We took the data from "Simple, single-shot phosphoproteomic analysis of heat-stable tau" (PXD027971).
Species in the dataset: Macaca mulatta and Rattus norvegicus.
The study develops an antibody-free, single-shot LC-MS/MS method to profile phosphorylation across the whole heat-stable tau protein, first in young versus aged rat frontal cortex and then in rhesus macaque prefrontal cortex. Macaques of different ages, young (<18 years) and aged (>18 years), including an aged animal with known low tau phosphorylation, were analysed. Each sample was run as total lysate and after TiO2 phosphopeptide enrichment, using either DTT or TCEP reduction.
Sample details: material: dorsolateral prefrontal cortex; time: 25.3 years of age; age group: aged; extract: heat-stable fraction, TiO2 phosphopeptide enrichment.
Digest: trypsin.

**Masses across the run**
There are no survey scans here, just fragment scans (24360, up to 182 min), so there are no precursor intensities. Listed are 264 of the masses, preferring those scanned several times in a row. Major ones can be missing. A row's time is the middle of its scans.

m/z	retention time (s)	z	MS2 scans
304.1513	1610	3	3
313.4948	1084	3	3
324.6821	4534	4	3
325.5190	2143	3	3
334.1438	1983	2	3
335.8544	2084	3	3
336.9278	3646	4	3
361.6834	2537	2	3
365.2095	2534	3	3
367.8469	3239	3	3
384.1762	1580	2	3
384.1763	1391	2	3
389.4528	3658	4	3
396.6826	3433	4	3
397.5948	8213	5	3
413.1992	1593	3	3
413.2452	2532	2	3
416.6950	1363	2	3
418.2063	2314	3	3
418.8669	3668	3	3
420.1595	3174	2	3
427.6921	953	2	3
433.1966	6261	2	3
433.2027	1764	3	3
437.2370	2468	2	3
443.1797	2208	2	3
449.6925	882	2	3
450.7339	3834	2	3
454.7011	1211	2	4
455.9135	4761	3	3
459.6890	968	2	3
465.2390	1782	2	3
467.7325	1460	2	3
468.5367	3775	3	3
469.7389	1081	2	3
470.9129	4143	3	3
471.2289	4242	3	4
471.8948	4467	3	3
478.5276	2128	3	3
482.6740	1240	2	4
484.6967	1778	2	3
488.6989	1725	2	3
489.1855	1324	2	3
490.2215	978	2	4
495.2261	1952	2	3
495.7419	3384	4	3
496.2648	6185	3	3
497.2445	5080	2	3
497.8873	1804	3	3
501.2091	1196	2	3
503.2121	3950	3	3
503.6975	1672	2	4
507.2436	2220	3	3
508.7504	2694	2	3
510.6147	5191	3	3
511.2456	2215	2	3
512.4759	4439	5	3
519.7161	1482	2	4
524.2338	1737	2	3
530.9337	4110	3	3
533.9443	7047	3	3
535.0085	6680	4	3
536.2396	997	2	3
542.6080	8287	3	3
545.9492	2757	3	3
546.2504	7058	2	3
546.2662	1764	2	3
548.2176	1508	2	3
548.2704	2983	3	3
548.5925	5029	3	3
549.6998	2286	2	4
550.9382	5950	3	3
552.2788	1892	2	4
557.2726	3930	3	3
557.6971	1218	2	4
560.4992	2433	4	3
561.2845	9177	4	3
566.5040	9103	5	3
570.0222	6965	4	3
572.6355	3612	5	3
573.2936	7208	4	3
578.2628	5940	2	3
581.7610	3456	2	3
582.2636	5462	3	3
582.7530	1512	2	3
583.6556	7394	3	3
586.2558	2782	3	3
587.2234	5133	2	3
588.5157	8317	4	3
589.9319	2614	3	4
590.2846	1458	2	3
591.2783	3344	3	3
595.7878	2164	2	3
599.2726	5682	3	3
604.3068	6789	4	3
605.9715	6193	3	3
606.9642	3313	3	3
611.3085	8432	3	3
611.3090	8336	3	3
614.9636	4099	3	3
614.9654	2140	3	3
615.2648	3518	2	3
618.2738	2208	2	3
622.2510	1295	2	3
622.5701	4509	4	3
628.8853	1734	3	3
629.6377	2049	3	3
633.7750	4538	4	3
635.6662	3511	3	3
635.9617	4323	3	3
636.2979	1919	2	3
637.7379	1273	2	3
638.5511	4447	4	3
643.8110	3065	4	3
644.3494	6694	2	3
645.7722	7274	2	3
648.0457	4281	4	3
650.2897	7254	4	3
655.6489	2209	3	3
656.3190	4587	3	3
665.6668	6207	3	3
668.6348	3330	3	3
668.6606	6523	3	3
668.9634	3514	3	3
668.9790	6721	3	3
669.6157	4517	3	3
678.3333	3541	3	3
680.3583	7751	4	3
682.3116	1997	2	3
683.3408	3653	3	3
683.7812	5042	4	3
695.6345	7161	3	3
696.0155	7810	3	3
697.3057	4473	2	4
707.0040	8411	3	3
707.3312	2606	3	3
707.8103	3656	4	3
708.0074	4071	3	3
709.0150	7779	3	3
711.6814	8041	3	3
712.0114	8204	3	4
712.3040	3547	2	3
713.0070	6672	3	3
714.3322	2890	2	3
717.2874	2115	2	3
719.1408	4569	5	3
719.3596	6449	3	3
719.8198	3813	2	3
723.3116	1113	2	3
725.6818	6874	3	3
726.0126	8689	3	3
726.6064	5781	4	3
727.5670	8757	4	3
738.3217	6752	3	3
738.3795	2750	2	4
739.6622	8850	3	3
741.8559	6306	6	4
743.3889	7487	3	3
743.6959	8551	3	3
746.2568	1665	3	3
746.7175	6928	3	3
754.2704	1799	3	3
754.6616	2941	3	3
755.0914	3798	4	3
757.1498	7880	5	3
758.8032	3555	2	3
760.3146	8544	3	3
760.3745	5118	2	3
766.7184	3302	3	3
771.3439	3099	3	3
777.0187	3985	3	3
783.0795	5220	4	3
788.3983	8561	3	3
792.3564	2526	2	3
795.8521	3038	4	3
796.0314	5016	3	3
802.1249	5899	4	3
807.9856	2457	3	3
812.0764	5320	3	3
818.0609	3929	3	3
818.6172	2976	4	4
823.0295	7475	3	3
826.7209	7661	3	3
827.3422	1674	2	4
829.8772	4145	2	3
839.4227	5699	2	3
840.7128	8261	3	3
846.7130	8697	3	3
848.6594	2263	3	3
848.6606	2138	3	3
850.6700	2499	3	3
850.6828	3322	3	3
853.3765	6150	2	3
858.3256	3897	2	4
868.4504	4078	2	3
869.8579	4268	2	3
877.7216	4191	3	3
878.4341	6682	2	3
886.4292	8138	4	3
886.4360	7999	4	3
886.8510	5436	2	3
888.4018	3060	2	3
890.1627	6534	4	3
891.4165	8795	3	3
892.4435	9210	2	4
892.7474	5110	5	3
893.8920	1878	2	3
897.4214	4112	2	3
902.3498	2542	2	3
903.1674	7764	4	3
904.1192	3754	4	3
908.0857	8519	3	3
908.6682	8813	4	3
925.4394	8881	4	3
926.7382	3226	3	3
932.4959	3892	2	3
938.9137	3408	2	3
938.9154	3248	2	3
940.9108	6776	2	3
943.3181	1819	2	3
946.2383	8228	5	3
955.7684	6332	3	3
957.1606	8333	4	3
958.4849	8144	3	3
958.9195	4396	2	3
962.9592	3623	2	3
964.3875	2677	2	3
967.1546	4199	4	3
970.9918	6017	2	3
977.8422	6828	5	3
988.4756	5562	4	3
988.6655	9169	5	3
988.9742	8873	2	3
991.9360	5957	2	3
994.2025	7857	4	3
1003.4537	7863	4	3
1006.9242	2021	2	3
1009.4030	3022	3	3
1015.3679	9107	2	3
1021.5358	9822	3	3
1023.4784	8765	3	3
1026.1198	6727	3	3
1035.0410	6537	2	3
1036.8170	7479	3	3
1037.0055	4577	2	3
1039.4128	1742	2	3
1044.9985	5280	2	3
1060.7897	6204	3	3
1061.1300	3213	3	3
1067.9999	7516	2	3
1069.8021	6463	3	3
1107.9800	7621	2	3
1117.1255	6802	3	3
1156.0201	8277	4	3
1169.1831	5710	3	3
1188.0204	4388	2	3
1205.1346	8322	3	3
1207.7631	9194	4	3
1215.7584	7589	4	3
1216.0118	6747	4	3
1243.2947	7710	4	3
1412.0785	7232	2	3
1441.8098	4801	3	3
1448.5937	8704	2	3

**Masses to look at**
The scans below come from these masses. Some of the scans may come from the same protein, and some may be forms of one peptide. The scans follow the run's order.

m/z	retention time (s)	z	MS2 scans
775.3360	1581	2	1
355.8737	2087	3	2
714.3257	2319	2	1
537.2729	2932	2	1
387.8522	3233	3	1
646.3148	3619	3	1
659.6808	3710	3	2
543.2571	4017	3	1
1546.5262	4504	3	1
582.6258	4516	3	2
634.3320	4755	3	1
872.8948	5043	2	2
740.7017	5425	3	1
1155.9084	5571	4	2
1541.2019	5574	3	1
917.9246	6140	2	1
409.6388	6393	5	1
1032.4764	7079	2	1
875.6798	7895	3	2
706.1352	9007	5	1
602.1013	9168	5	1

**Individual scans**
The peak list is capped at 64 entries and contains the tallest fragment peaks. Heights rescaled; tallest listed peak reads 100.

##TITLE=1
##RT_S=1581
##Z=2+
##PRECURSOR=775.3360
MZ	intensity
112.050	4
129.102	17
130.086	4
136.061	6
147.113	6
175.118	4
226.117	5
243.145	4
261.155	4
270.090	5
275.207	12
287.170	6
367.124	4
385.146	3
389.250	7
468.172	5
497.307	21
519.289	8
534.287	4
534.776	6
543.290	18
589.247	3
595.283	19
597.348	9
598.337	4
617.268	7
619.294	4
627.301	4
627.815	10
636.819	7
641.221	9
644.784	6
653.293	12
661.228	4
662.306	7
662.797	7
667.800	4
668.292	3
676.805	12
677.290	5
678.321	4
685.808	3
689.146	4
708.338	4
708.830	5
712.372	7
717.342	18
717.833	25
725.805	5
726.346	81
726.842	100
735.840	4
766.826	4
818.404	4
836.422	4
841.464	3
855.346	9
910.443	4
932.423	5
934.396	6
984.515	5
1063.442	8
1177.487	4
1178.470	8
Interpretation: [-17.0265]-QAS[+79.9663]DTGSKDAHNKK - about even, 50%; alternatively [-17.0265]-QASDT[+79.9663]GSKDAHNKK - about even, 45%
The peaks do not settle the modification site.
From: Calpastatin (CAST, A0A1D5QBH0)
Interpreted peaks (top candidate): 147.113 -> y1 | 275.207 -> y2 | 389.250 -> y3 | 597.348 -> y5 | 712.372 -> y6 | 984.515 -> y9 | 543.290 -> y10(2+) | 129.102 -> y1-18 | 130.086 -> y1-17 | 534.287 -> y10-18(2+) | 534.776 -> y10-17(2+) | 367.124 -> b4-98 | 468.172 -> b5-98 | 855.346 -> b9-98 | 1063.442 -> b11-98 | 1177.487 -> b12-98 | 589.247 -> b12-98(2+) | 653.293 -> b13-98(2+) | 726.346 -> precursor-98(2+) | 766.826 -> precursor-17(2+) | 726.842 -> precursor-98(2+) M+1

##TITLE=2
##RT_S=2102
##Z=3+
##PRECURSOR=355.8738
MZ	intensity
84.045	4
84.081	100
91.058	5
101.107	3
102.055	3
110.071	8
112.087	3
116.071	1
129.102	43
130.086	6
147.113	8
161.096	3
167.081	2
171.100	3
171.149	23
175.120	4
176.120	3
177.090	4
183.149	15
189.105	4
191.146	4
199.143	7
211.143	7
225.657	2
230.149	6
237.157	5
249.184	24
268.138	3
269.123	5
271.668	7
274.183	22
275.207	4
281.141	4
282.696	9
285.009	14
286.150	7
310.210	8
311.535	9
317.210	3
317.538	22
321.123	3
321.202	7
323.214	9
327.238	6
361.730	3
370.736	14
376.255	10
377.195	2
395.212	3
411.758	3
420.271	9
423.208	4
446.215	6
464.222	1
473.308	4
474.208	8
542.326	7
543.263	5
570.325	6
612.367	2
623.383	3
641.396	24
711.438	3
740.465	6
Interpretation: KVVVS[+79.9663]PTKK - almost certain, 99%
From: Nucleolin (NCL, H9H3Z4)
Interpreted peaks: 147.113 -> y1 | 275.207 -> y2 | 376.255 -> y3 | 473.308 -> y4 | 237.157 -> y4(2+) | 327.238 -> b3 | 129.102 -> y1-18 | 130.086 -> y1-17 | 542.326 -> y5-98 | 271.668 -> y5-98(2+) | 641.396 -> y6-98 | 321.202 -> y6-98(2+) | 740.465 -> y7-98 | 370.736 -> y7-98(2+) | 420.271 -> y8-98(2+) | 211.143 -> b2-17 | 310.210 -> b3-17 | 101.107 -> a1 | 323.214 -> precursor-98(3+) | 84.081 -> Imm-K-17

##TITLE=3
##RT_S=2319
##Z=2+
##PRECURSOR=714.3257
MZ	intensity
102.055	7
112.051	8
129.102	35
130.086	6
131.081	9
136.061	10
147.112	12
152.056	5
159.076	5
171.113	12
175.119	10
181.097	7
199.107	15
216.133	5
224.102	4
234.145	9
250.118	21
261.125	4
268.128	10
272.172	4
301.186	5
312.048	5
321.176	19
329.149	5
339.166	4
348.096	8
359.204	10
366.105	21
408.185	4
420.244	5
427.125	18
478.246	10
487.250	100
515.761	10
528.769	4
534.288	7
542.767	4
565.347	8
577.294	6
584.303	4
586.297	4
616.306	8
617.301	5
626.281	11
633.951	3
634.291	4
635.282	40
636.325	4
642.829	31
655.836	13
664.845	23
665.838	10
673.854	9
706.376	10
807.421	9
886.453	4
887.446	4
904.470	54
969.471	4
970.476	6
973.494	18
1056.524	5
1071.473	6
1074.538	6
Interpretation: SAPTS[+79.9663]PTATNVSSK - almost certain, 99%
From: Inactive tyrosine-protein kinase PEAK1 (PEAK1, H9FZX6)
Interpreted peaks: 147.112 -> y1 | 234.145 -> y2 | 321.176 -> y3 | 420.244 -> y4 | 534.288 -> y5 | 706.376 -> y7 | 807.421 -> y8 | 904.470 -> y9 | 1071.473 -> y10 | 635.282 -> y12(2+) | 159.076 -> b2 | 129.102 -> y1-18 | 130.086 -> y1-17 | 216.133 -> y2-18 | 886.453 -> y9-18 | 887.446 -> y9-17 | 973.494 -> y10-98 | 487.250 -> y10-98(2+) | 1074.538 -> y11-98 | 586.297 -> y12-98(2+) | 626.281 -> y12-18(2+) | 339.166 -> b4-18 | 131.081 -> a2 | 171.113 -> internal PT-28 | 181.097 -> internal PT-18 | 199.107 -> internal PT | 348.096 -> internal PTS[+79.9663]-18 | 366.105 -> internal PTS[+79.9663] | 584.303 -> internal PTATNV

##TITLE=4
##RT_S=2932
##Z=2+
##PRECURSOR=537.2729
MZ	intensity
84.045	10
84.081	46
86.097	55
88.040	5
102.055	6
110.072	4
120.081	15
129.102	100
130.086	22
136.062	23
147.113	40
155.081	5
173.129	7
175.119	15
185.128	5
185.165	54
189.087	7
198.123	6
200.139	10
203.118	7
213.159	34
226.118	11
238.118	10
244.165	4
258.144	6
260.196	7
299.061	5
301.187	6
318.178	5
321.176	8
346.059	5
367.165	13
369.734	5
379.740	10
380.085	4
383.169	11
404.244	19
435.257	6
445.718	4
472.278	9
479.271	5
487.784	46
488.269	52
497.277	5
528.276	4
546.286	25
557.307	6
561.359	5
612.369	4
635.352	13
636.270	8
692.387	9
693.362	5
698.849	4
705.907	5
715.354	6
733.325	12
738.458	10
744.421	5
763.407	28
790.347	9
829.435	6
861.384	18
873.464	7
Interpretation: VLAGPPAS[+79.9663]PGK - almost certain, 99%
From: NHS like 3 (NHSL3, A0A5F7ZT85)
Interpreted peaks: 147.113 -> y1 | 301.187 -> y3 | 636.270 -> y6 | 733.325 -> y7 | 367.165 -> y7(2+) | 790.347 -> y8 | 861.384 -> y9 | 213.159 -> b2 | 129.102 -> y1-18 | 130.086 -> y1-17 | 635.352 -> y7-98 | 318.178 -> y7-98(2+) | 763.407 -> y9-98 | 185.165 -> a2 | 226.118 -> internal AGP | 84.081 -> Imm-K-17 | 86.097 -> Imm-L/I

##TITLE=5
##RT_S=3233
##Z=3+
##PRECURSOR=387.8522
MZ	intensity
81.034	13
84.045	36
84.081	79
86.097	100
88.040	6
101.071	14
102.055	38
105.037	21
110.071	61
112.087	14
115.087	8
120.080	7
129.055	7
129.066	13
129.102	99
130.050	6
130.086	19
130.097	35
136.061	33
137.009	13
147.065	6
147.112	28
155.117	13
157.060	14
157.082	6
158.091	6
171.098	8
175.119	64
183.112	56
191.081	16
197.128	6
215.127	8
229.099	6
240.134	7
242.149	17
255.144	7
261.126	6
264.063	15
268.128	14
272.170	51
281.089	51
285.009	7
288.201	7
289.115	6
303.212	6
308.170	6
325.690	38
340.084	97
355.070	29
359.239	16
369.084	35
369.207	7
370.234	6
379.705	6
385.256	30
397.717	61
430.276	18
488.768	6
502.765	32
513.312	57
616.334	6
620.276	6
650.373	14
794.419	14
Interpretation: SS[+79.9663]LGSHQLPR - more likely than not, 65%; alternatively S[+79.9663]SLGSHQLPR - less likely, 30%
The peaks do not settle the modification site.
From: BAG family molecular chaperone regulator 3 (BAG3, H9ZFL5)
Interpreted peaks (top candidate): 175.119 -> y1 | 272.170 -> y2 | 385.256 -> y3 | 513.312 -> y4 | 650.373 -> y5 | 325.690 -> y5(2+) | 369.207 -> y6(2+) | 794.419 -> y7 | 397.717 -> y7(2+) | 158.091 -> y1-17 | 255.144 -> y2-17 | 488.768 -> y9-98(2+) | 157.060 -> b2-98 | 84.045 -> Imm-Q-17 | 86.097 -> Imm-L/I | 101.071 -> Imm-Q | 110.071 -> Imm-H | 112.087 -> Imm-R-17

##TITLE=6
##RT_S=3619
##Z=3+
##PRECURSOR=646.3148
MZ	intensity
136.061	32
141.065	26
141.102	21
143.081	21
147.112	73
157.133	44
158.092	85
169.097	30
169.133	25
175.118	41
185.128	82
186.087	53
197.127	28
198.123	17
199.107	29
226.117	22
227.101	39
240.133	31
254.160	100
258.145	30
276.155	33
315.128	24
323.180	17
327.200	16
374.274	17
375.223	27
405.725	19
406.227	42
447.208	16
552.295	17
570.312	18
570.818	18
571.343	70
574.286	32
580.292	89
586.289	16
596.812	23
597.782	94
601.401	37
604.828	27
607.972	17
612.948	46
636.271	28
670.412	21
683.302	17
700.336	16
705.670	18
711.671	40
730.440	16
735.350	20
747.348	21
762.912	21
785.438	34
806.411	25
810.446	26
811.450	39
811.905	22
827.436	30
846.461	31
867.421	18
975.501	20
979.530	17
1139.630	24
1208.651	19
Interpretation: NAETSKS[+79.9663]PEKDVPVVEK - almost certain, 98%
From: AP-3 complex subunit delta (EGK_09867, G7NL65)
Interpreted peaks: 147.112 -> y1 | 276.155 -> y2 | 375.223 -> y3 | 571.343 -> y5 | 670.412 -> y6 | 785.438 -> y7 | 1139.630 -> y10 | 570.312 -> y10(2+) | 811.905 -> y14(2+) | 186.087 -> b2 | 315.128 -> b3 | 258.145 -> y2-18 | 327.200 -> y6-17(2+) | 1208.651 -> y11-98 | 604.828 -> y11-98(2+) | 762.912 -> y14-98(2+) | 827.436 -> y15-98(2+) | 867.421 -> y15-18(2+) | 158.092 -> a2 | 570.818 -> y10(2+) M+1

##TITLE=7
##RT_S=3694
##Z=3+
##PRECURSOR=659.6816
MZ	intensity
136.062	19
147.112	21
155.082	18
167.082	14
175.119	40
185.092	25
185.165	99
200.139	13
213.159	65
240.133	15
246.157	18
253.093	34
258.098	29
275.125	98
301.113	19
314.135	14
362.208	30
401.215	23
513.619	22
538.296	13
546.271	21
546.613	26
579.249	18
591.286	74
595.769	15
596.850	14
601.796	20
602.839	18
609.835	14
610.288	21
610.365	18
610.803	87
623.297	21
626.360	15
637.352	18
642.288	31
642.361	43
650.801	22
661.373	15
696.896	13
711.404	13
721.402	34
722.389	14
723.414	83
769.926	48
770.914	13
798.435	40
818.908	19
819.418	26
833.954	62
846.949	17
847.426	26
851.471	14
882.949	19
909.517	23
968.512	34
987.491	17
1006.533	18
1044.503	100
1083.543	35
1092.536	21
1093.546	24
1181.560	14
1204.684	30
Against scan 4, this peptide measures about 903.49 Da heavier. Recurring here: that scan's b2. Moved by the same mass, divided by the ion's charge: that scan's y3 to 1204.684 (y11 here), y7(2+) to 818.908 (y15(2+) here).
Interpretation: VLAGPPAS[+79.9663]PGKAQPPKPER - almost certain, 99%
From: NHS like 3 (NHSL3, A0A5F7ZT85)
Interpreted peaks: 175.119 -> y1 | 401.215 -> y3 | 626.360 -> y5 | 723.414 -> y6 | 362.208 -> y6(2+) | 851.471 -> y7 | 1204.684 -> y11 | 602.839 -> y11(2+) | 818.908 -> y15(2+) | 847.426 -> y16(2+) | 882.949 -> y17(2+) | 213.159 -> b2 | 637.352 -> y12-98(2+) | 721.402 -> y14-98(2+) | 769.926 -> y15-98(2+) | 798.435 -> y16-98(2+) | 833.954 -> y17-98(2+) | 185.165 -> a2

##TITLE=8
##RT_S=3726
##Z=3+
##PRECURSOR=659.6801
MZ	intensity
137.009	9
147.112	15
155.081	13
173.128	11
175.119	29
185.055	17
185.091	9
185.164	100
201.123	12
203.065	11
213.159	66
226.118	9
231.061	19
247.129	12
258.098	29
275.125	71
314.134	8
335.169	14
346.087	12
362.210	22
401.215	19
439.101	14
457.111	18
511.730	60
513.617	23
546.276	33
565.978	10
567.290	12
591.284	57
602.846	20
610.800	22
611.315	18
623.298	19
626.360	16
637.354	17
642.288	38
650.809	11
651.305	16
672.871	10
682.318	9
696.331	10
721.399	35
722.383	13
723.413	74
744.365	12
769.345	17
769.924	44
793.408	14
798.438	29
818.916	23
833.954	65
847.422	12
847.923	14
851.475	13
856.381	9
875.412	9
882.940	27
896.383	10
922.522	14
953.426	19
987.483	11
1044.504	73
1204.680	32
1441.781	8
The same precursor as scan 7. Recurring here: that scan's y6, y6(2+), y7, y11, y11(2+), y15(2+), y16(2+) and y17(2+).
Interpretation: VLAGPPAS[+79.9663]PGKAQPPKPER - almost certain, 99%
From: NHS like 3 (NHSL3, A0A5F7ZT85)
Interpreted peaks: 175.119 -> y1 | 401.215 -> y3 | 626.360 -> y5 | 723.413 -> y6 | 362.210 -> y6(2+) | 851.475 -> y7 | 922.522 -> y8 | 1204.680 -> y11 | 602.846 -> y11(2+) | 818.916 -> y15(2+) | 847.422 -> y16(2+) | 882.940 -> y17(2+) | 213.159 -> b2 | 637.354 -> y12-98(2+) | 672.871 -> y13-98(2+) | 1441.781 -> y14-98 | 721.399 -> y14-98(2+) | 769.924 -> y15-98(2+) | 798.438 -> y16-98(2+) | 833.954 -> y17-98(2+) | 185.164 -> a2 | 155.081 -> internal GP | 226.118 -> internal QP | 847.923 -> y16(2+) M+1
Likely also present: HHGGHAVSSSSQK, 2+, precursor 659.82. Ions: 147.112 -> y1 | 275.125 -> b2 | 623.298 -> y6 | 696.331 -> b7 | 793.408 -> y8 | 987.483 -> y10 | 1044.504 -> y11

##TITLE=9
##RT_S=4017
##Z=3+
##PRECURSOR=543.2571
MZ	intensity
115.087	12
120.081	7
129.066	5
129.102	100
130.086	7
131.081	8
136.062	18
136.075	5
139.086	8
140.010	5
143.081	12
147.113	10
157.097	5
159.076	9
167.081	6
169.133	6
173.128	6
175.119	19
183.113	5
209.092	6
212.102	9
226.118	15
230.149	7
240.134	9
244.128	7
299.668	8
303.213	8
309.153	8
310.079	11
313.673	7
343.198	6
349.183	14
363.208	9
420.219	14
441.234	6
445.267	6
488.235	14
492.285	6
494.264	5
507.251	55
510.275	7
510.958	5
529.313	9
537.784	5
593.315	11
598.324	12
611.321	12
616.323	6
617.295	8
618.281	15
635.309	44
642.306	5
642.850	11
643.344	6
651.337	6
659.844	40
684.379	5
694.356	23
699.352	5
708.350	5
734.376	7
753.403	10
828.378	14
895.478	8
Interpretation: AAS[+79.9663]PFRSPVQSASSR - almost certain, 99%
From: BAG family molecular chaperone regulator 3 (BAG3, H9ZFL5)
Interpreted peaks: 175.119 -> y1 | 349.183 -> y3 | 420.219 -> y4 | 507.251 -> y5 | 635.309 -> y6 | 734.376 -> y7 | 537.784 -> y10(2+) | 611.321 -> y11(2+) | 659.844 -> y12(2+) | 143.081 -> b2 | 310.079 -> b3 | 617.295 -> y6-18 | 618.281 -> y6-17 | 651.337 -> y12-17(2+) | 694.356 -> y13-98(2+) | 212.102 -> b3-98 | 309.153 -> b4-98 | 699.352 -> b7-98 | 895.478 -> b9-98 | 115.087 -> a2 | 131.081 -> internal SA-28 | 159.076 -> internal SA | 684.379 -> internal PFRSPV | 120.081 -> Imm-F

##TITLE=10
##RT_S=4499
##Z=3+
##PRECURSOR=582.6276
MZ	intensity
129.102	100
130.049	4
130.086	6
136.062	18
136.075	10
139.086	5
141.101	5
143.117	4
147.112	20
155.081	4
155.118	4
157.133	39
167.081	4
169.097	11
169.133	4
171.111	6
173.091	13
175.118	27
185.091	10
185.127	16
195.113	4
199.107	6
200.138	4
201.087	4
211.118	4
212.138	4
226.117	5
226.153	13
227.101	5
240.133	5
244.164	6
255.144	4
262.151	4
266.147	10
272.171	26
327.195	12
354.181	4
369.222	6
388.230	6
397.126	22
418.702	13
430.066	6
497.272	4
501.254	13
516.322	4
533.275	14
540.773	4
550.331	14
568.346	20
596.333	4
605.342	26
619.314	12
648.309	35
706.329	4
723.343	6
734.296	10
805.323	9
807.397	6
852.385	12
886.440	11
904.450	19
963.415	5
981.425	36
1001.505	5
Interpretation: KPS[+79.9663]VGVPPPTSPSYPR - almost certain, 99%
From: NHS like 3 (NHSL3, A0A5F7ZT85)
Interpreted peaks: 175.118 -> y1 | 272.171 -> y2 | 619.314 -> y5 | 807.397 -> y7 | 904.450 -> y8 | 1001.505 -> y9 | 501.254 -> y9(2+) | 226.153 -> b2 | 648.309 -> b6 | 255.144 -> y2-17 | 886.440 -> y8-18 | 540.773 -> y10-18(2+) | 550.331 -> b6-98 | 136.075 -> Imm-Y

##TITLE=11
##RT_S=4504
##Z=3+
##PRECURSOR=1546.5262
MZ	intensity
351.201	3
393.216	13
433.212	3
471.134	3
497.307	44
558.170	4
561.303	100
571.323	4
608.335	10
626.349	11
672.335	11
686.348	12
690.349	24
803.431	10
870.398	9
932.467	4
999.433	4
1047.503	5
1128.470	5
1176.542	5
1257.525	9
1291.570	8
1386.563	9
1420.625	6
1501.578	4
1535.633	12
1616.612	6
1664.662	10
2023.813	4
Interpretation: NAKKEDS[+79.9663]DEEEEDDS[+79.9663]EEDDEDDEDEDEDEDEIEPAVM[+15.9949]K via the M+1 peak - highly likely, 90%; alternatively NAKKEDS[+79.9663]DEEEEDDS[+79.9663]EEDDEDDEDEDEDEDEIEP[+15.9949]AVMK via the M+1 peak - less likely, 5%
The peaks do not settle the modification site.
From: Nucleolin (NCL, H9H3Z4)
Interpreted peaks (top candidate): 393.216 -> y3 | 561.303 -> y5 | 690.349 -> y6 | 803.431 -> y7 | 932.467 -> y8 | 1047.503 -> y9 | 1176.542 -> y10 | 1291.570 -> y11 | 1420.625 -> y12 | 1535.633 -> y13 | 1664.662 -> y14 | 2023.813 -> y17 | 571.323 -> b5 | 686.348 -> b6 | 497.307 -> y5-64 | 626.349 -> y6-64 | 672.335 -> y6-18 | 870.398 -> b8-98 | 999.433 -> b9-98 | 1128.470 -> b10-98 | 1257.525 -> b11-98 | 1386.563 -> b12-98 | 1501.578 -> b13-98 | 1616.612 -> b14-98

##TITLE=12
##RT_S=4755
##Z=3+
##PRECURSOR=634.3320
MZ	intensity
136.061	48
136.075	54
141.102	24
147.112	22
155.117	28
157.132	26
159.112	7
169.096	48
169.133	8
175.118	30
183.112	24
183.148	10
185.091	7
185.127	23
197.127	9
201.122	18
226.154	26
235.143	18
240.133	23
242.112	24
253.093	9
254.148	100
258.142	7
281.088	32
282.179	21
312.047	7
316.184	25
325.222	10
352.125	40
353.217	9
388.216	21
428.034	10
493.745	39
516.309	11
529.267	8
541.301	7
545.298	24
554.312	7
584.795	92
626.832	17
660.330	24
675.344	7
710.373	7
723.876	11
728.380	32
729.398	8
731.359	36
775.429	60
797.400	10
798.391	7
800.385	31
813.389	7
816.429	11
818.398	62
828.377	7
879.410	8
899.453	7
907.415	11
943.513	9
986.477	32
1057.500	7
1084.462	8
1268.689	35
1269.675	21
Interpretation: S[+79.9663]LAPALPVESKPDKPSGK - highly likely, 90%
From: Calpastatin (CAST, A0A1D5QBH0)
Interpreted peaks: 147.112 -> y1 | 388.216 -> y4 | 516.309 -> y5 | 943.513 -> y9 | 1268.689 -> y12 | 775.429 -> y15(2+) | 281.088 -> b2 | 352.125 -> b3 | 710.373 -> y7-18 | 183.112 -> b2-98 | 254.148 -> b3-98 | 797.400 -> b15-17(2+) | 253.093 -> a2 | 240.133 -> internal APA | 242.112 -> internal PSG | 282.179 -> internal LAP | 353.217 -> internal LAPA

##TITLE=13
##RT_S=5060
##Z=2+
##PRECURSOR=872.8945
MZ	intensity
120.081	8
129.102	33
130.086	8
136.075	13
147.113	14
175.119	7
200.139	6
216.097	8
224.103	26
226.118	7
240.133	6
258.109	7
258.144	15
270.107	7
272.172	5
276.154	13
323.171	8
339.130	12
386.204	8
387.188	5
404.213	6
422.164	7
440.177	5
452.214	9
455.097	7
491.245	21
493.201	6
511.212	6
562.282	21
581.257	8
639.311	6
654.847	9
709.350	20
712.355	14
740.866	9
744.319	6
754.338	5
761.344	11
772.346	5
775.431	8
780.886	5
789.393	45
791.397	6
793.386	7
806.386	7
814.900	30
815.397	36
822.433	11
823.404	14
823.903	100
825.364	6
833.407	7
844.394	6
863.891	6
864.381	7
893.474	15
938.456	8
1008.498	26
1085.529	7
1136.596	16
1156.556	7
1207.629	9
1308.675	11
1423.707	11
Interpretation: S[+79.9663]PGDTAKDALFASQEK - almost certain, 99%
From: Peroxisomal biogenesis factor 19 (PEX19, H9ERK8)
Interpreted peaks: 147.113 -> y1 | 276.154 -> y2 | 404.213 -> y3 | 491.245 -> y4 | 562.282 -> y5 | 709.350 -> y6 | 822.433 -> y7 | 893.474 -> y8 | 1008.498 -> y9 | 1136.596 -> y10 | 1207.629 -> y11 | 1308.675 -> y12 | 654.847 -> y12(2+) | 1423.707 -> y13 | 712.355 -> y13(2+) | 740.866 -> y14(2+) | 789.393 -> y15(2+) | 129.102 -> y1-18 | 130.086 -> y1-17 | 258.144 -> y2-18 | 386.204 -> y3-18 | 387.188 -> y3-17 | 780.886 -> y15-17(2+) | 224.103 -> b3-98 | 339.130 -> b4-98 | 440.177 -> b5-98 | 511.212 -> b6-98 | 639.311 -> b7-98 | 754.338 -> b8-98 | 938.456 -> b10-98 | 1085.529 -> b11-98 | 1156.556 -> b12-98 | 823.903 -> precursor-98(2+) | 863.891 -> precursor-18(2+) | 864.381 -> precursor-17(2+) | 200.139 -> internal AK | 216.097 -> internal SQ | 258.109 -> internal QE | 270.107 -> internal PGD | 120.081 -> Imm-F

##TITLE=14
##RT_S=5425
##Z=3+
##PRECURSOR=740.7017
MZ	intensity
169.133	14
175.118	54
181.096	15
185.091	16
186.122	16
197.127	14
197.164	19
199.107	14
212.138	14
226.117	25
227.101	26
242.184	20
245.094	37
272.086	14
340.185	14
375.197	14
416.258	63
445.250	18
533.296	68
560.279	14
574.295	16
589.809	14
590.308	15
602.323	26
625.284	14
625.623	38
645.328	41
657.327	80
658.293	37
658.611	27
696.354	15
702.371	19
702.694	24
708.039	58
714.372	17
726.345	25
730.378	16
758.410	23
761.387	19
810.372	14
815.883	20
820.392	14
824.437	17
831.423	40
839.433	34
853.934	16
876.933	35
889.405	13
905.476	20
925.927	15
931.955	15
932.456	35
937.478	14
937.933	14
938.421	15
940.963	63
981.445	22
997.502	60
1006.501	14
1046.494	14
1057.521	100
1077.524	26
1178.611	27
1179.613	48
Interpretation: KLQLERPMS[+79.9663]PETQADLQR - almost certain, 99%
From: NHS like 3 (NHSL3, A0A5F7ZT85)
Interpreted peaks: 175.118 -> y1 | 416.258 -> y3 | 602.323 -> y5 | 730.378 -> y6 | 831.423 -> y7 | 1057.521 -> y9 | 925.927 -> y15(2+) | 1046.494 -> y17(2+) | 242.184 -> b2 | 820.392 -> y14-98(2+) | 876.933 -> y15-98(2+) | 940.963 -> y16-98(2+) | 981.445 -> y16-17(2+) | 997.502 -> y17-98(2+) | 533.296 -> b9-98(2+) | 853.934 -> b15-98(2+) | 708.039 -> precursor-98(3+)

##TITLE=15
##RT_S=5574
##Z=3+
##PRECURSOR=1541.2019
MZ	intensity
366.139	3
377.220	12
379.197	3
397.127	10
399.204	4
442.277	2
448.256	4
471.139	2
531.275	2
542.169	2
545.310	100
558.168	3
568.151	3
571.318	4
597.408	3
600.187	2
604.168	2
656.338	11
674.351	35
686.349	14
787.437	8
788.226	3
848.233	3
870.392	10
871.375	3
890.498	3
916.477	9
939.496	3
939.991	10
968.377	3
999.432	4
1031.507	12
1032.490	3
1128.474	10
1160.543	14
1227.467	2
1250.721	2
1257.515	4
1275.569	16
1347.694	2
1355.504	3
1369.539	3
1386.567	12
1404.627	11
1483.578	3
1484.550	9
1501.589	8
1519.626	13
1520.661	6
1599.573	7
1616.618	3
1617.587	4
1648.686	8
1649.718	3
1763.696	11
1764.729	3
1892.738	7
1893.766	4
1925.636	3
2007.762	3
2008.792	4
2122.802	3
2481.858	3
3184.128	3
Interpretation: NAKKEDS[+79.9663]DEEEEDDS[+79.9663]EEDDEDDEDEDEDEDEIEPAVMK via the M+1 peak - almost certain, 99%
From: Nucleolin (NCL, H9H3Z4)
Interpreted peaks: 377.220 -> y3 | 448.256 -> y4 | 545.310 -> y5 | 674.351 -> y6 | 787.437 -> y7 | 916.477 -> y8 | 1031.507 -> y9 | 1160.543 -> y10 | 1275.569 -> y11 | 1404.627 -> y12 | 1519.626 -> y13 | 1648.686 -> y14 | 1763.696 -> y15 | 1892.738 -> y16 | 2007.762 -> y17 | 2122.802 -> y18 | 442.277 -> b4 | 571.318 -> b5 | 686.349 -> b6 | 968.377 -> b8 | 1355.504 -> b11 | 1484.550 -> b12 | 1599.573 -> b13 | 656.338 -> y6-18 | 870.392 -> b8-98 | 999.432 -> b9-98 | 1128.474 -> b10-98 | 1257.515 -> b11-98 | 1386.567 -> b12-98 | 1501.589 -> b13-98 | 1616.618 -> b14-98 | 399.204 -> internal PAVM

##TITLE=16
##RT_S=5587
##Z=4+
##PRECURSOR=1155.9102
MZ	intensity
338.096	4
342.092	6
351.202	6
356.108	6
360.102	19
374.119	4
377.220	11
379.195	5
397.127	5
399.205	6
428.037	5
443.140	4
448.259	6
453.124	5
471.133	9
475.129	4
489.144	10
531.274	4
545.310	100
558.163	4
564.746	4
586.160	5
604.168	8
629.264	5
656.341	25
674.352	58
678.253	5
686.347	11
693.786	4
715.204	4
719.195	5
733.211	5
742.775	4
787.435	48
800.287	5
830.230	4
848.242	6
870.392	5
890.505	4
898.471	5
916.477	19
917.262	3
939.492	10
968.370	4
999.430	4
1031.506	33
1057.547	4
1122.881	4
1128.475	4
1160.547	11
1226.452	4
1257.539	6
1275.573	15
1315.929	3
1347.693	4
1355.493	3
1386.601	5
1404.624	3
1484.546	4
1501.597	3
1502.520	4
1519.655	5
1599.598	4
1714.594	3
Interpretation: NAKKEDS[+79.9663]DEEEEDDS[+79.9663]EEDDEDDEDEDEDEDEIEPAVMK - highly likely, 90%
From: Nucleolin (NCL, H9H3Z4)
Interpreted peaks: 377.220 -> y3 | 448.259 -> y4 | 545.310 -> y5 | 674.352 -> y6 | 787.435 -> y7 | 916.477 -> y8 | 1031.506 -> y9 | 1160.547 -> y10 | 1275.573 -> y11 | 1404.624 -> y12 | 1519.655 -> y13 | 686.347 -> b6 | 968.370 -> b8 | 1226.452 -> b10 | 1355.493 -> b11 | 678.253 -> b11(2+) | 1484.546 -> b12 | 742.775 -> b12(2+) | 800.287 -> b13(2+) | 1714.594 -> b14 | 656.341 -> y6-18 | 898.471 -> y8-18 | 1386.601 -> y12-18 | 1502.520 -> y25-18(2+) | 870.392 -> b8-98 | 999.430 -> b9-98 | 1128.475 -> b10-98 | 564.746 -> b10-98(2+) | 629.264 -> b11-98(2+) | 693.786 -> b12-98(2+) | 1501.597 -> b13-98 | 1315.929 -> b22-98(2+) | 342.092 -> internal EDD-18 | 356.108 -> internal DEE-18 | 360.102 -> internal EDD | 374.119 -> internal DEE | 399.205 -> internal PAVM | 475.129 -> internal DDED | 489.144 -> internal EEDD

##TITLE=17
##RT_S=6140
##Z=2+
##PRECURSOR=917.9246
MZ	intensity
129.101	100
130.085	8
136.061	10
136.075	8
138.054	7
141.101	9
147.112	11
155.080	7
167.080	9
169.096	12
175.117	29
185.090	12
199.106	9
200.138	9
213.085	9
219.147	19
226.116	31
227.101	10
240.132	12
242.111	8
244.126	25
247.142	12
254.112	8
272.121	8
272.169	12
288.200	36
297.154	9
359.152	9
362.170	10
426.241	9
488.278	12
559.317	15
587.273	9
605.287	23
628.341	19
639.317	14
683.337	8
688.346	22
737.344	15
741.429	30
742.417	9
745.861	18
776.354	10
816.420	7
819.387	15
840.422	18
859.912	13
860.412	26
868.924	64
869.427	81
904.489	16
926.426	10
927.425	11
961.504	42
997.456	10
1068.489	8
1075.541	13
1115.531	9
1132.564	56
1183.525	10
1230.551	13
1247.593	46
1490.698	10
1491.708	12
Interpretation: VFDKDGNGYIS[+79.9663]AAELR - almost certain, 99%
From: Calmodulin-1 (Calm1, P0DP29, Rattus norvegicus)
Interpreted peaks: 175.117 -> y1 | 288.200 -> y2 | 488.278 -> y4 | 559.317 -> y5 | 587.273 -> y10(2+) | 1230.551 -> y11 | 737.344 -> y13(2+) | 247.142 -> b2 | 362.170 -> b3 | 605.287 -> b5 | 776.354 -> b7 | 628.341 -> y6-98 | 741.429 -> y7-98 | 904.489 -> y8-98 | 961.504 -> y9-98 | 1075.541 -> y10-98 | 1132.564 -> y11-98 | 1247.593 -> y12-98 | 688.346 -> y13-98(2+) | 1490.698 -> y14-98 | 745.861 -> y14-98(2+) | 819.387 -> y15-98(2+) | 219.147 -> a2 | 868.924 -> precursor-98(2+) | 244.126 -> internal DK | 254.112 -> internal AAE-18 | 272.121 -> internal AAE | 359.152 -> internal DKD | 136.075 -> Imm-Y | 869.427 -> precursor-98(2+) M+1 | 1491.708 -> y14-98 M+1

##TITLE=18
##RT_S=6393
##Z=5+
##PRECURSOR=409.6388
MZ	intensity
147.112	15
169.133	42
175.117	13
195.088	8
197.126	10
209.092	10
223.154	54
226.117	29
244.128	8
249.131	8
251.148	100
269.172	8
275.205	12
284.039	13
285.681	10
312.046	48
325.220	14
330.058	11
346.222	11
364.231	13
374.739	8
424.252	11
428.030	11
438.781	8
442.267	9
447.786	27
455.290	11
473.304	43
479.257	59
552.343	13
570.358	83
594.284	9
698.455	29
Interpretation: HLLDDKGQDKPVKPPTKK - almost certain, 99%
From: Calpastatin (CAST, A0A1D5QBH0)
Interpreted peaks: 147.112 -> y1 | 275.205 -> y2 | 473.304 -> y4 | 570.358 -> y5 | 285.681 -> y5(2+) | 698.455 -> y6 | 447.786 -> y8(2+) | 251.148 -> b2 | 364.231 -> b3 | 479.257 -> b4 | 594.284 -> b5 | 455.290 -> y4-18 | 552.343 -> y5-18 | 438.781 -> y8-18(2+) | 346.222 -> b3-18 | 223.154 -> a2 | 169.133 -> internal PV-28 | 197.126 -> internal PV | 244.128 -> internal DK | 325.220 -> internal KPV | 424.252 -> internal KPPT

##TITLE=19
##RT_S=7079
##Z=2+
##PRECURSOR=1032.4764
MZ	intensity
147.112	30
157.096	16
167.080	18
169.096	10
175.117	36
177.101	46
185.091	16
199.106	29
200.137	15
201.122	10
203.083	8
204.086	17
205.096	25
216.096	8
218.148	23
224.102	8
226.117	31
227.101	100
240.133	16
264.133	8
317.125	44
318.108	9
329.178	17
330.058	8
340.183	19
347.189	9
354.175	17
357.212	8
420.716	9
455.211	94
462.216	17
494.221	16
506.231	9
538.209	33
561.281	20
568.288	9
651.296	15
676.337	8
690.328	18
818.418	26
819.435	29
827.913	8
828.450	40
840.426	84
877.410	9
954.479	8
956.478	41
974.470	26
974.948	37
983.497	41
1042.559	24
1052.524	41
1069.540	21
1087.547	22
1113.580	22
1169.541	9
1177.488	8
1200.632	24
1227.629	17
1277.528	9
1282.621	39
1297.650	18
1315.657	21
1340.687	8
Interpretation: [-17.0265]-QAEPELDLSS[+79.9663]IKEVDEAK - about even, 60%; alternatively [-17.0265]-QAEPELDLS[+79.9663]SIKEVDEAK - less likely, 35%
The peaks do not settle the modification site.
From: Calpastatin (CAST, A0A1D5QBH0)
Interpreted peaks (top candidate): 147.112 -> y1 | 218.148 -> y2 | 347.189 -> y3 | 462.216 -> y4 | 561.281 -> y5 | 690.328 -> y6 | 818.418 -> y7 | 538.209 -> b5 | 651.296 -> b6 | 200.137 -> y2-18 | 201.122 -> y2-17 | 329.178 -> y3-18 | 1087.547 -> y10-98 | 1200.632 -> y11-98 | 1315.657 -> y12-98 | 340.183 -> internal PEL | 357.212 -> internal KEV | 455.211 -> internal PELD

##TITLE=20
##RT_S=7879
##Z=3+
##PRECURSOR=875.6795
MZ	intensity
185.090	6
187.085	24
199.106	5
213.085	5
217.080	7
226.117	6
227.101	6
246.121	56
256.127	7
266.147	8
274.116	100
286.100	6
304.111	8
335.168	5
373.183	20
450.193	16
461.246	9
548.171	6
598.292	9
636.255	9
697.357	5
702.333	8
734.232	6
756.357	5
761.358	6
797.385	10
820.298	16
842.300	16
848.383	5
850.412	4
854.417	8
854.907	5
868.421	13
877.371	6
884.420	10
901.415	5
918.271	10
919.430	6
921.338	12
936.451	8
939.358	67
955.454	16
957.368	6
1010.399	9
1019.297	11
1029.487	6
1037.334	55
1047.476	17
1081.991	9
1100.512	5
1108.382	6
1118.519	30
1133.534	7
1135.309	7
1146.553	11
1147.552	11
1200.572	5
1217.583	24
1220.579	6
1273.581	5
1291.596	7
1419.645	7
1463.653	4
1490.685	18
Interpretation: SWVYSPLHYSAQAPPAS[+79.9663]DGESDT[+79.9663] - about even, 45%; alternatively SWVYSPLHYSAQAPPAS[+79.9663]DGES[+79.9663]DT - about even, 40%; alternatively SWVYSPLHYSAQAPPASDGES[+79.9663]DT[+79.9663] - less likely, 5%
The peaks do not settle the modification site.
From: PIPK domain-containing protein (EGK_09912, G7NLV0)
Interpreted peaks (top candidate): 1135.309 -> y10 | 274.116 -> b2 | 373.183 -> b3 | 1133.534 -> b9 | 1220.579 -> b10 | 1291.596 -> b11 | 1419.645 -> b12 | 1490.685 -> b13 | 217.080 -> y2-98 | 304.111 -> y3-98 | 1037.334 -> y10-98 | 1108.382 -> y11-98 | 1273.581 -> b11-18 | 246.121 -> a2 | 266.147 -> internal APP | 450.193 -> internal YSAQ | 548.171 -> internal PPAS[+79.9663]D | 598.292 -> internal PLHYS

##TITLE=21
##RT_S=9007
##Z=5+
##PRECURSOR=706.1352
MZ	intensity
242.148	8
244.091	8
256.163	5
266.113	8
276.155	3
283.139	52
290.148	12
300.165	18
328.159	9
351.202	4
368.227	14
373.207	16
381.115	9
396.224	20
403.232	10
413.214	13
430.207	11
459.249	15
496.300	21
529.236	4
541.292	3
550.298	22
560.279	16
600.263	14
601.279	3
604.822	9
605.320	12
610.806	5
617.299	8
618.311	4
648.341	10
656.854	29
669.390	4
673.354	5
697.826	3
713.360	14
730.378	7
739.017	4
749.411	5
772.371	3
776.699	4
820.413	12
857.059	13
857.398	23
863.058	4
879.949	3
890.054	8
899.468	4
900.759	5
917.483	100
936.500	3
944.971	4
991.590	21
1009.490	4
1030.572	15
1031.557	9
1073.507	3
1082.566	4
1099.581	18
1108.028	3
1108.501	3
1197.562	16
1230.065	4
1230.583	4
Interpretation: GGNVFAALIQDQS[+79.9663]EEEDEEEKHPPKPAKPEK - highly likely, 90%
From: ATP binding cassette subfamily F member 1 (ABCF1, A0A1D5QHA7)
Interpreted peaks: 276.155 -> y2 | 373.207 -> y3 | 669.390 -> y6 | 991.590 -> y9 | 496.300 -> y9(2+) | 879.949 -> y15(2+) | 1073.507 -> y18(2+) | 328.159 -> b4 | 617.299 -> b7 | 730.378 -> b8 | 242.148 -> y4-18(2+) | 749.411 -> y13-17(2+) | 1108.028 -> y19-98(2+) | 529.236 -> b6-17 | 713.360 -> b8-17 | 300.165 -> a4

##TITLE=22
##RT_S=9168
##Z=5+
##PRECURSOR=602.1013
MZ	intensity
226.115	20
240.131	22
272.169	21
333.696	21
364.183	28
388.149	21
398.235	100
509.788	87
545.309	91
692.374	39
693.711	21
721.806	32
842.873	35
Interpretation: VDSS[+79.9663]VERHHLMAALGAYAAQRPPAPPGK - less likely, 30%; alternatively VDS[+79.9663]SVERHHLMAALGAYAAQRPPAPPGK - less likely, 30%
The peaks do not settle the modification site.
From: Protein tyrosine phosphatase receptor type N2 (PTPRN2, F6UWH5), if the peptide is right
Interpreted peaks (top candidate): 398.235 -> y4 | 509.788 -> y10(2+) | 545.309 -> y11(2+) | 721.806 -> b12(2+)

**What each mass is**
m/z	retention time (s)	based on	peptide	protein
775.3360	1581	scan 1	[-17.0265]-QAS[+79.9663]DTGSKDAHNKK (site uncertain)	CAST
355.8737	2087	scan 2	KVVVS[+79.9663]PTKK	NCL
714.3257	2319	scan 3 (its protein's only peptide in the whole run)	SAPTS[+79.9663]PTATNVSSK	PEAK1 (rests on one peptide)
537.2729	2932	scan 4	VLAGPPAS[+79.9663]PGK	NHSL3
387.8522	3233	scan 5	SS[+79.9663]LGSHQLPR (site uncertain)	BAG3
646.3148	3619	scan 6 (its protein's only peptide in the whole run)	NAETSKS[+79.9663]PEKDVPVVEK	AP-3 complex subunit delta (G7NL65) (rests on one peptide)
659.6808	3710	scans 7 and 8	VLAGPPAS[+79.9663]PGKAQPPKPER	NHSL3
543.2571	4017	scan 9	AAS[+79.9663]PFRSPVQSASSR	BAG3
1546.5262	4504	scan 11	NAKKEDS[+79.9663]DEEEEDDS[+79.9663]EEDDEDDEDEDEDEDEIEPAVM[+15.9949]K via the M+1 peak (site uncertain)	NCL
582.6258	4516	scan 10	KPS[+79.9663]VGVPPPTSPSYPR	NHSL3
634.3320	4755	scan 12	S[+79.9663]LAPALPVESKPDKPSGK	CAST
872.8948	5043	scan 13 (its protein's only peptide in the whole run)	S[+79.9663]PGDTAKDALFASQEK	PEX19 (rests on one peptide)
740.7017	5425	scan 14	KLQLERPMS[+79.9663]PETQADLQR	NHSL3
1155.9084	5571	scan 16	NAKKEDS[+79.9663]DEEEEDDS[+79.9663]EEDDEDDEDEDEDEDEIEPAVMK	NCL
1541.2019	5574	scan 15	NAKKEDS[+79.9663]DEEEEDDS[+79.9663]EEDDEDDEDEDEDEDEIEPAVMK via the M+1 peak	NCL
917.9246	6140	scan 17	VFDKDGNGYIS[+79.9663]AAELR	Calm1
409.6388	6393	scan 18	HLLDDKGQDKPVKPPTKK	CAST
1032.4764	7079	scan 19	[-17.0265]-QAEPELDLSS[+79.9663]IKEVDEAK (site uncertain)	CAST
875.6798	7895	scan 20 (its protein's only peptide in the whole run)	SWVYSPLHYSAQAPPAS[+79.9663]DGESDT[+79.9663] (site uncertain)	PIPK domain-containing protein (G7NLV0) (rests on one peptide)
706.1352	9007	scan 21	GGNVFAALIQDQS[+79.9663]EEEDEEEKHPPKPAKPEK	ABCF1
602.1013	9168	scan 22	VDSS[+79.9663]VERHHLMAALGAYAAQRPPAPPGK (only a guess)	PTPRN2, if the peptide is right

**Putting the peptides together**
- Scans 1, 12, 18 and 19: 4 peptides of Calpastatin (CAST, A0A1D5QBH0). These scans cover residues 137-150, 201-218, 370-387 and 688-705 of its 781 residues.
- Scans 2, 11, 15 and 16: 2 peptides of Nucleolin (NCL, H9H3Z4). These scans cover residues 63-71 and 139-176 of its 711 residues.
- Scans 4, 7, 8, 10 and 14: 4 peptides of NHS like 3 (NHSL3, A0A5F7ZT85). These scans cover residues 686-704, 1069-1086 and 1117-1132 of its 1183 residues.
- Scans 5 and 9: 2 peptides of BAG family molecular chaperone regulator 3 (BAG3, H9ZFL5). These scans cover residues 194-203 and 262-276 of its 575 residues.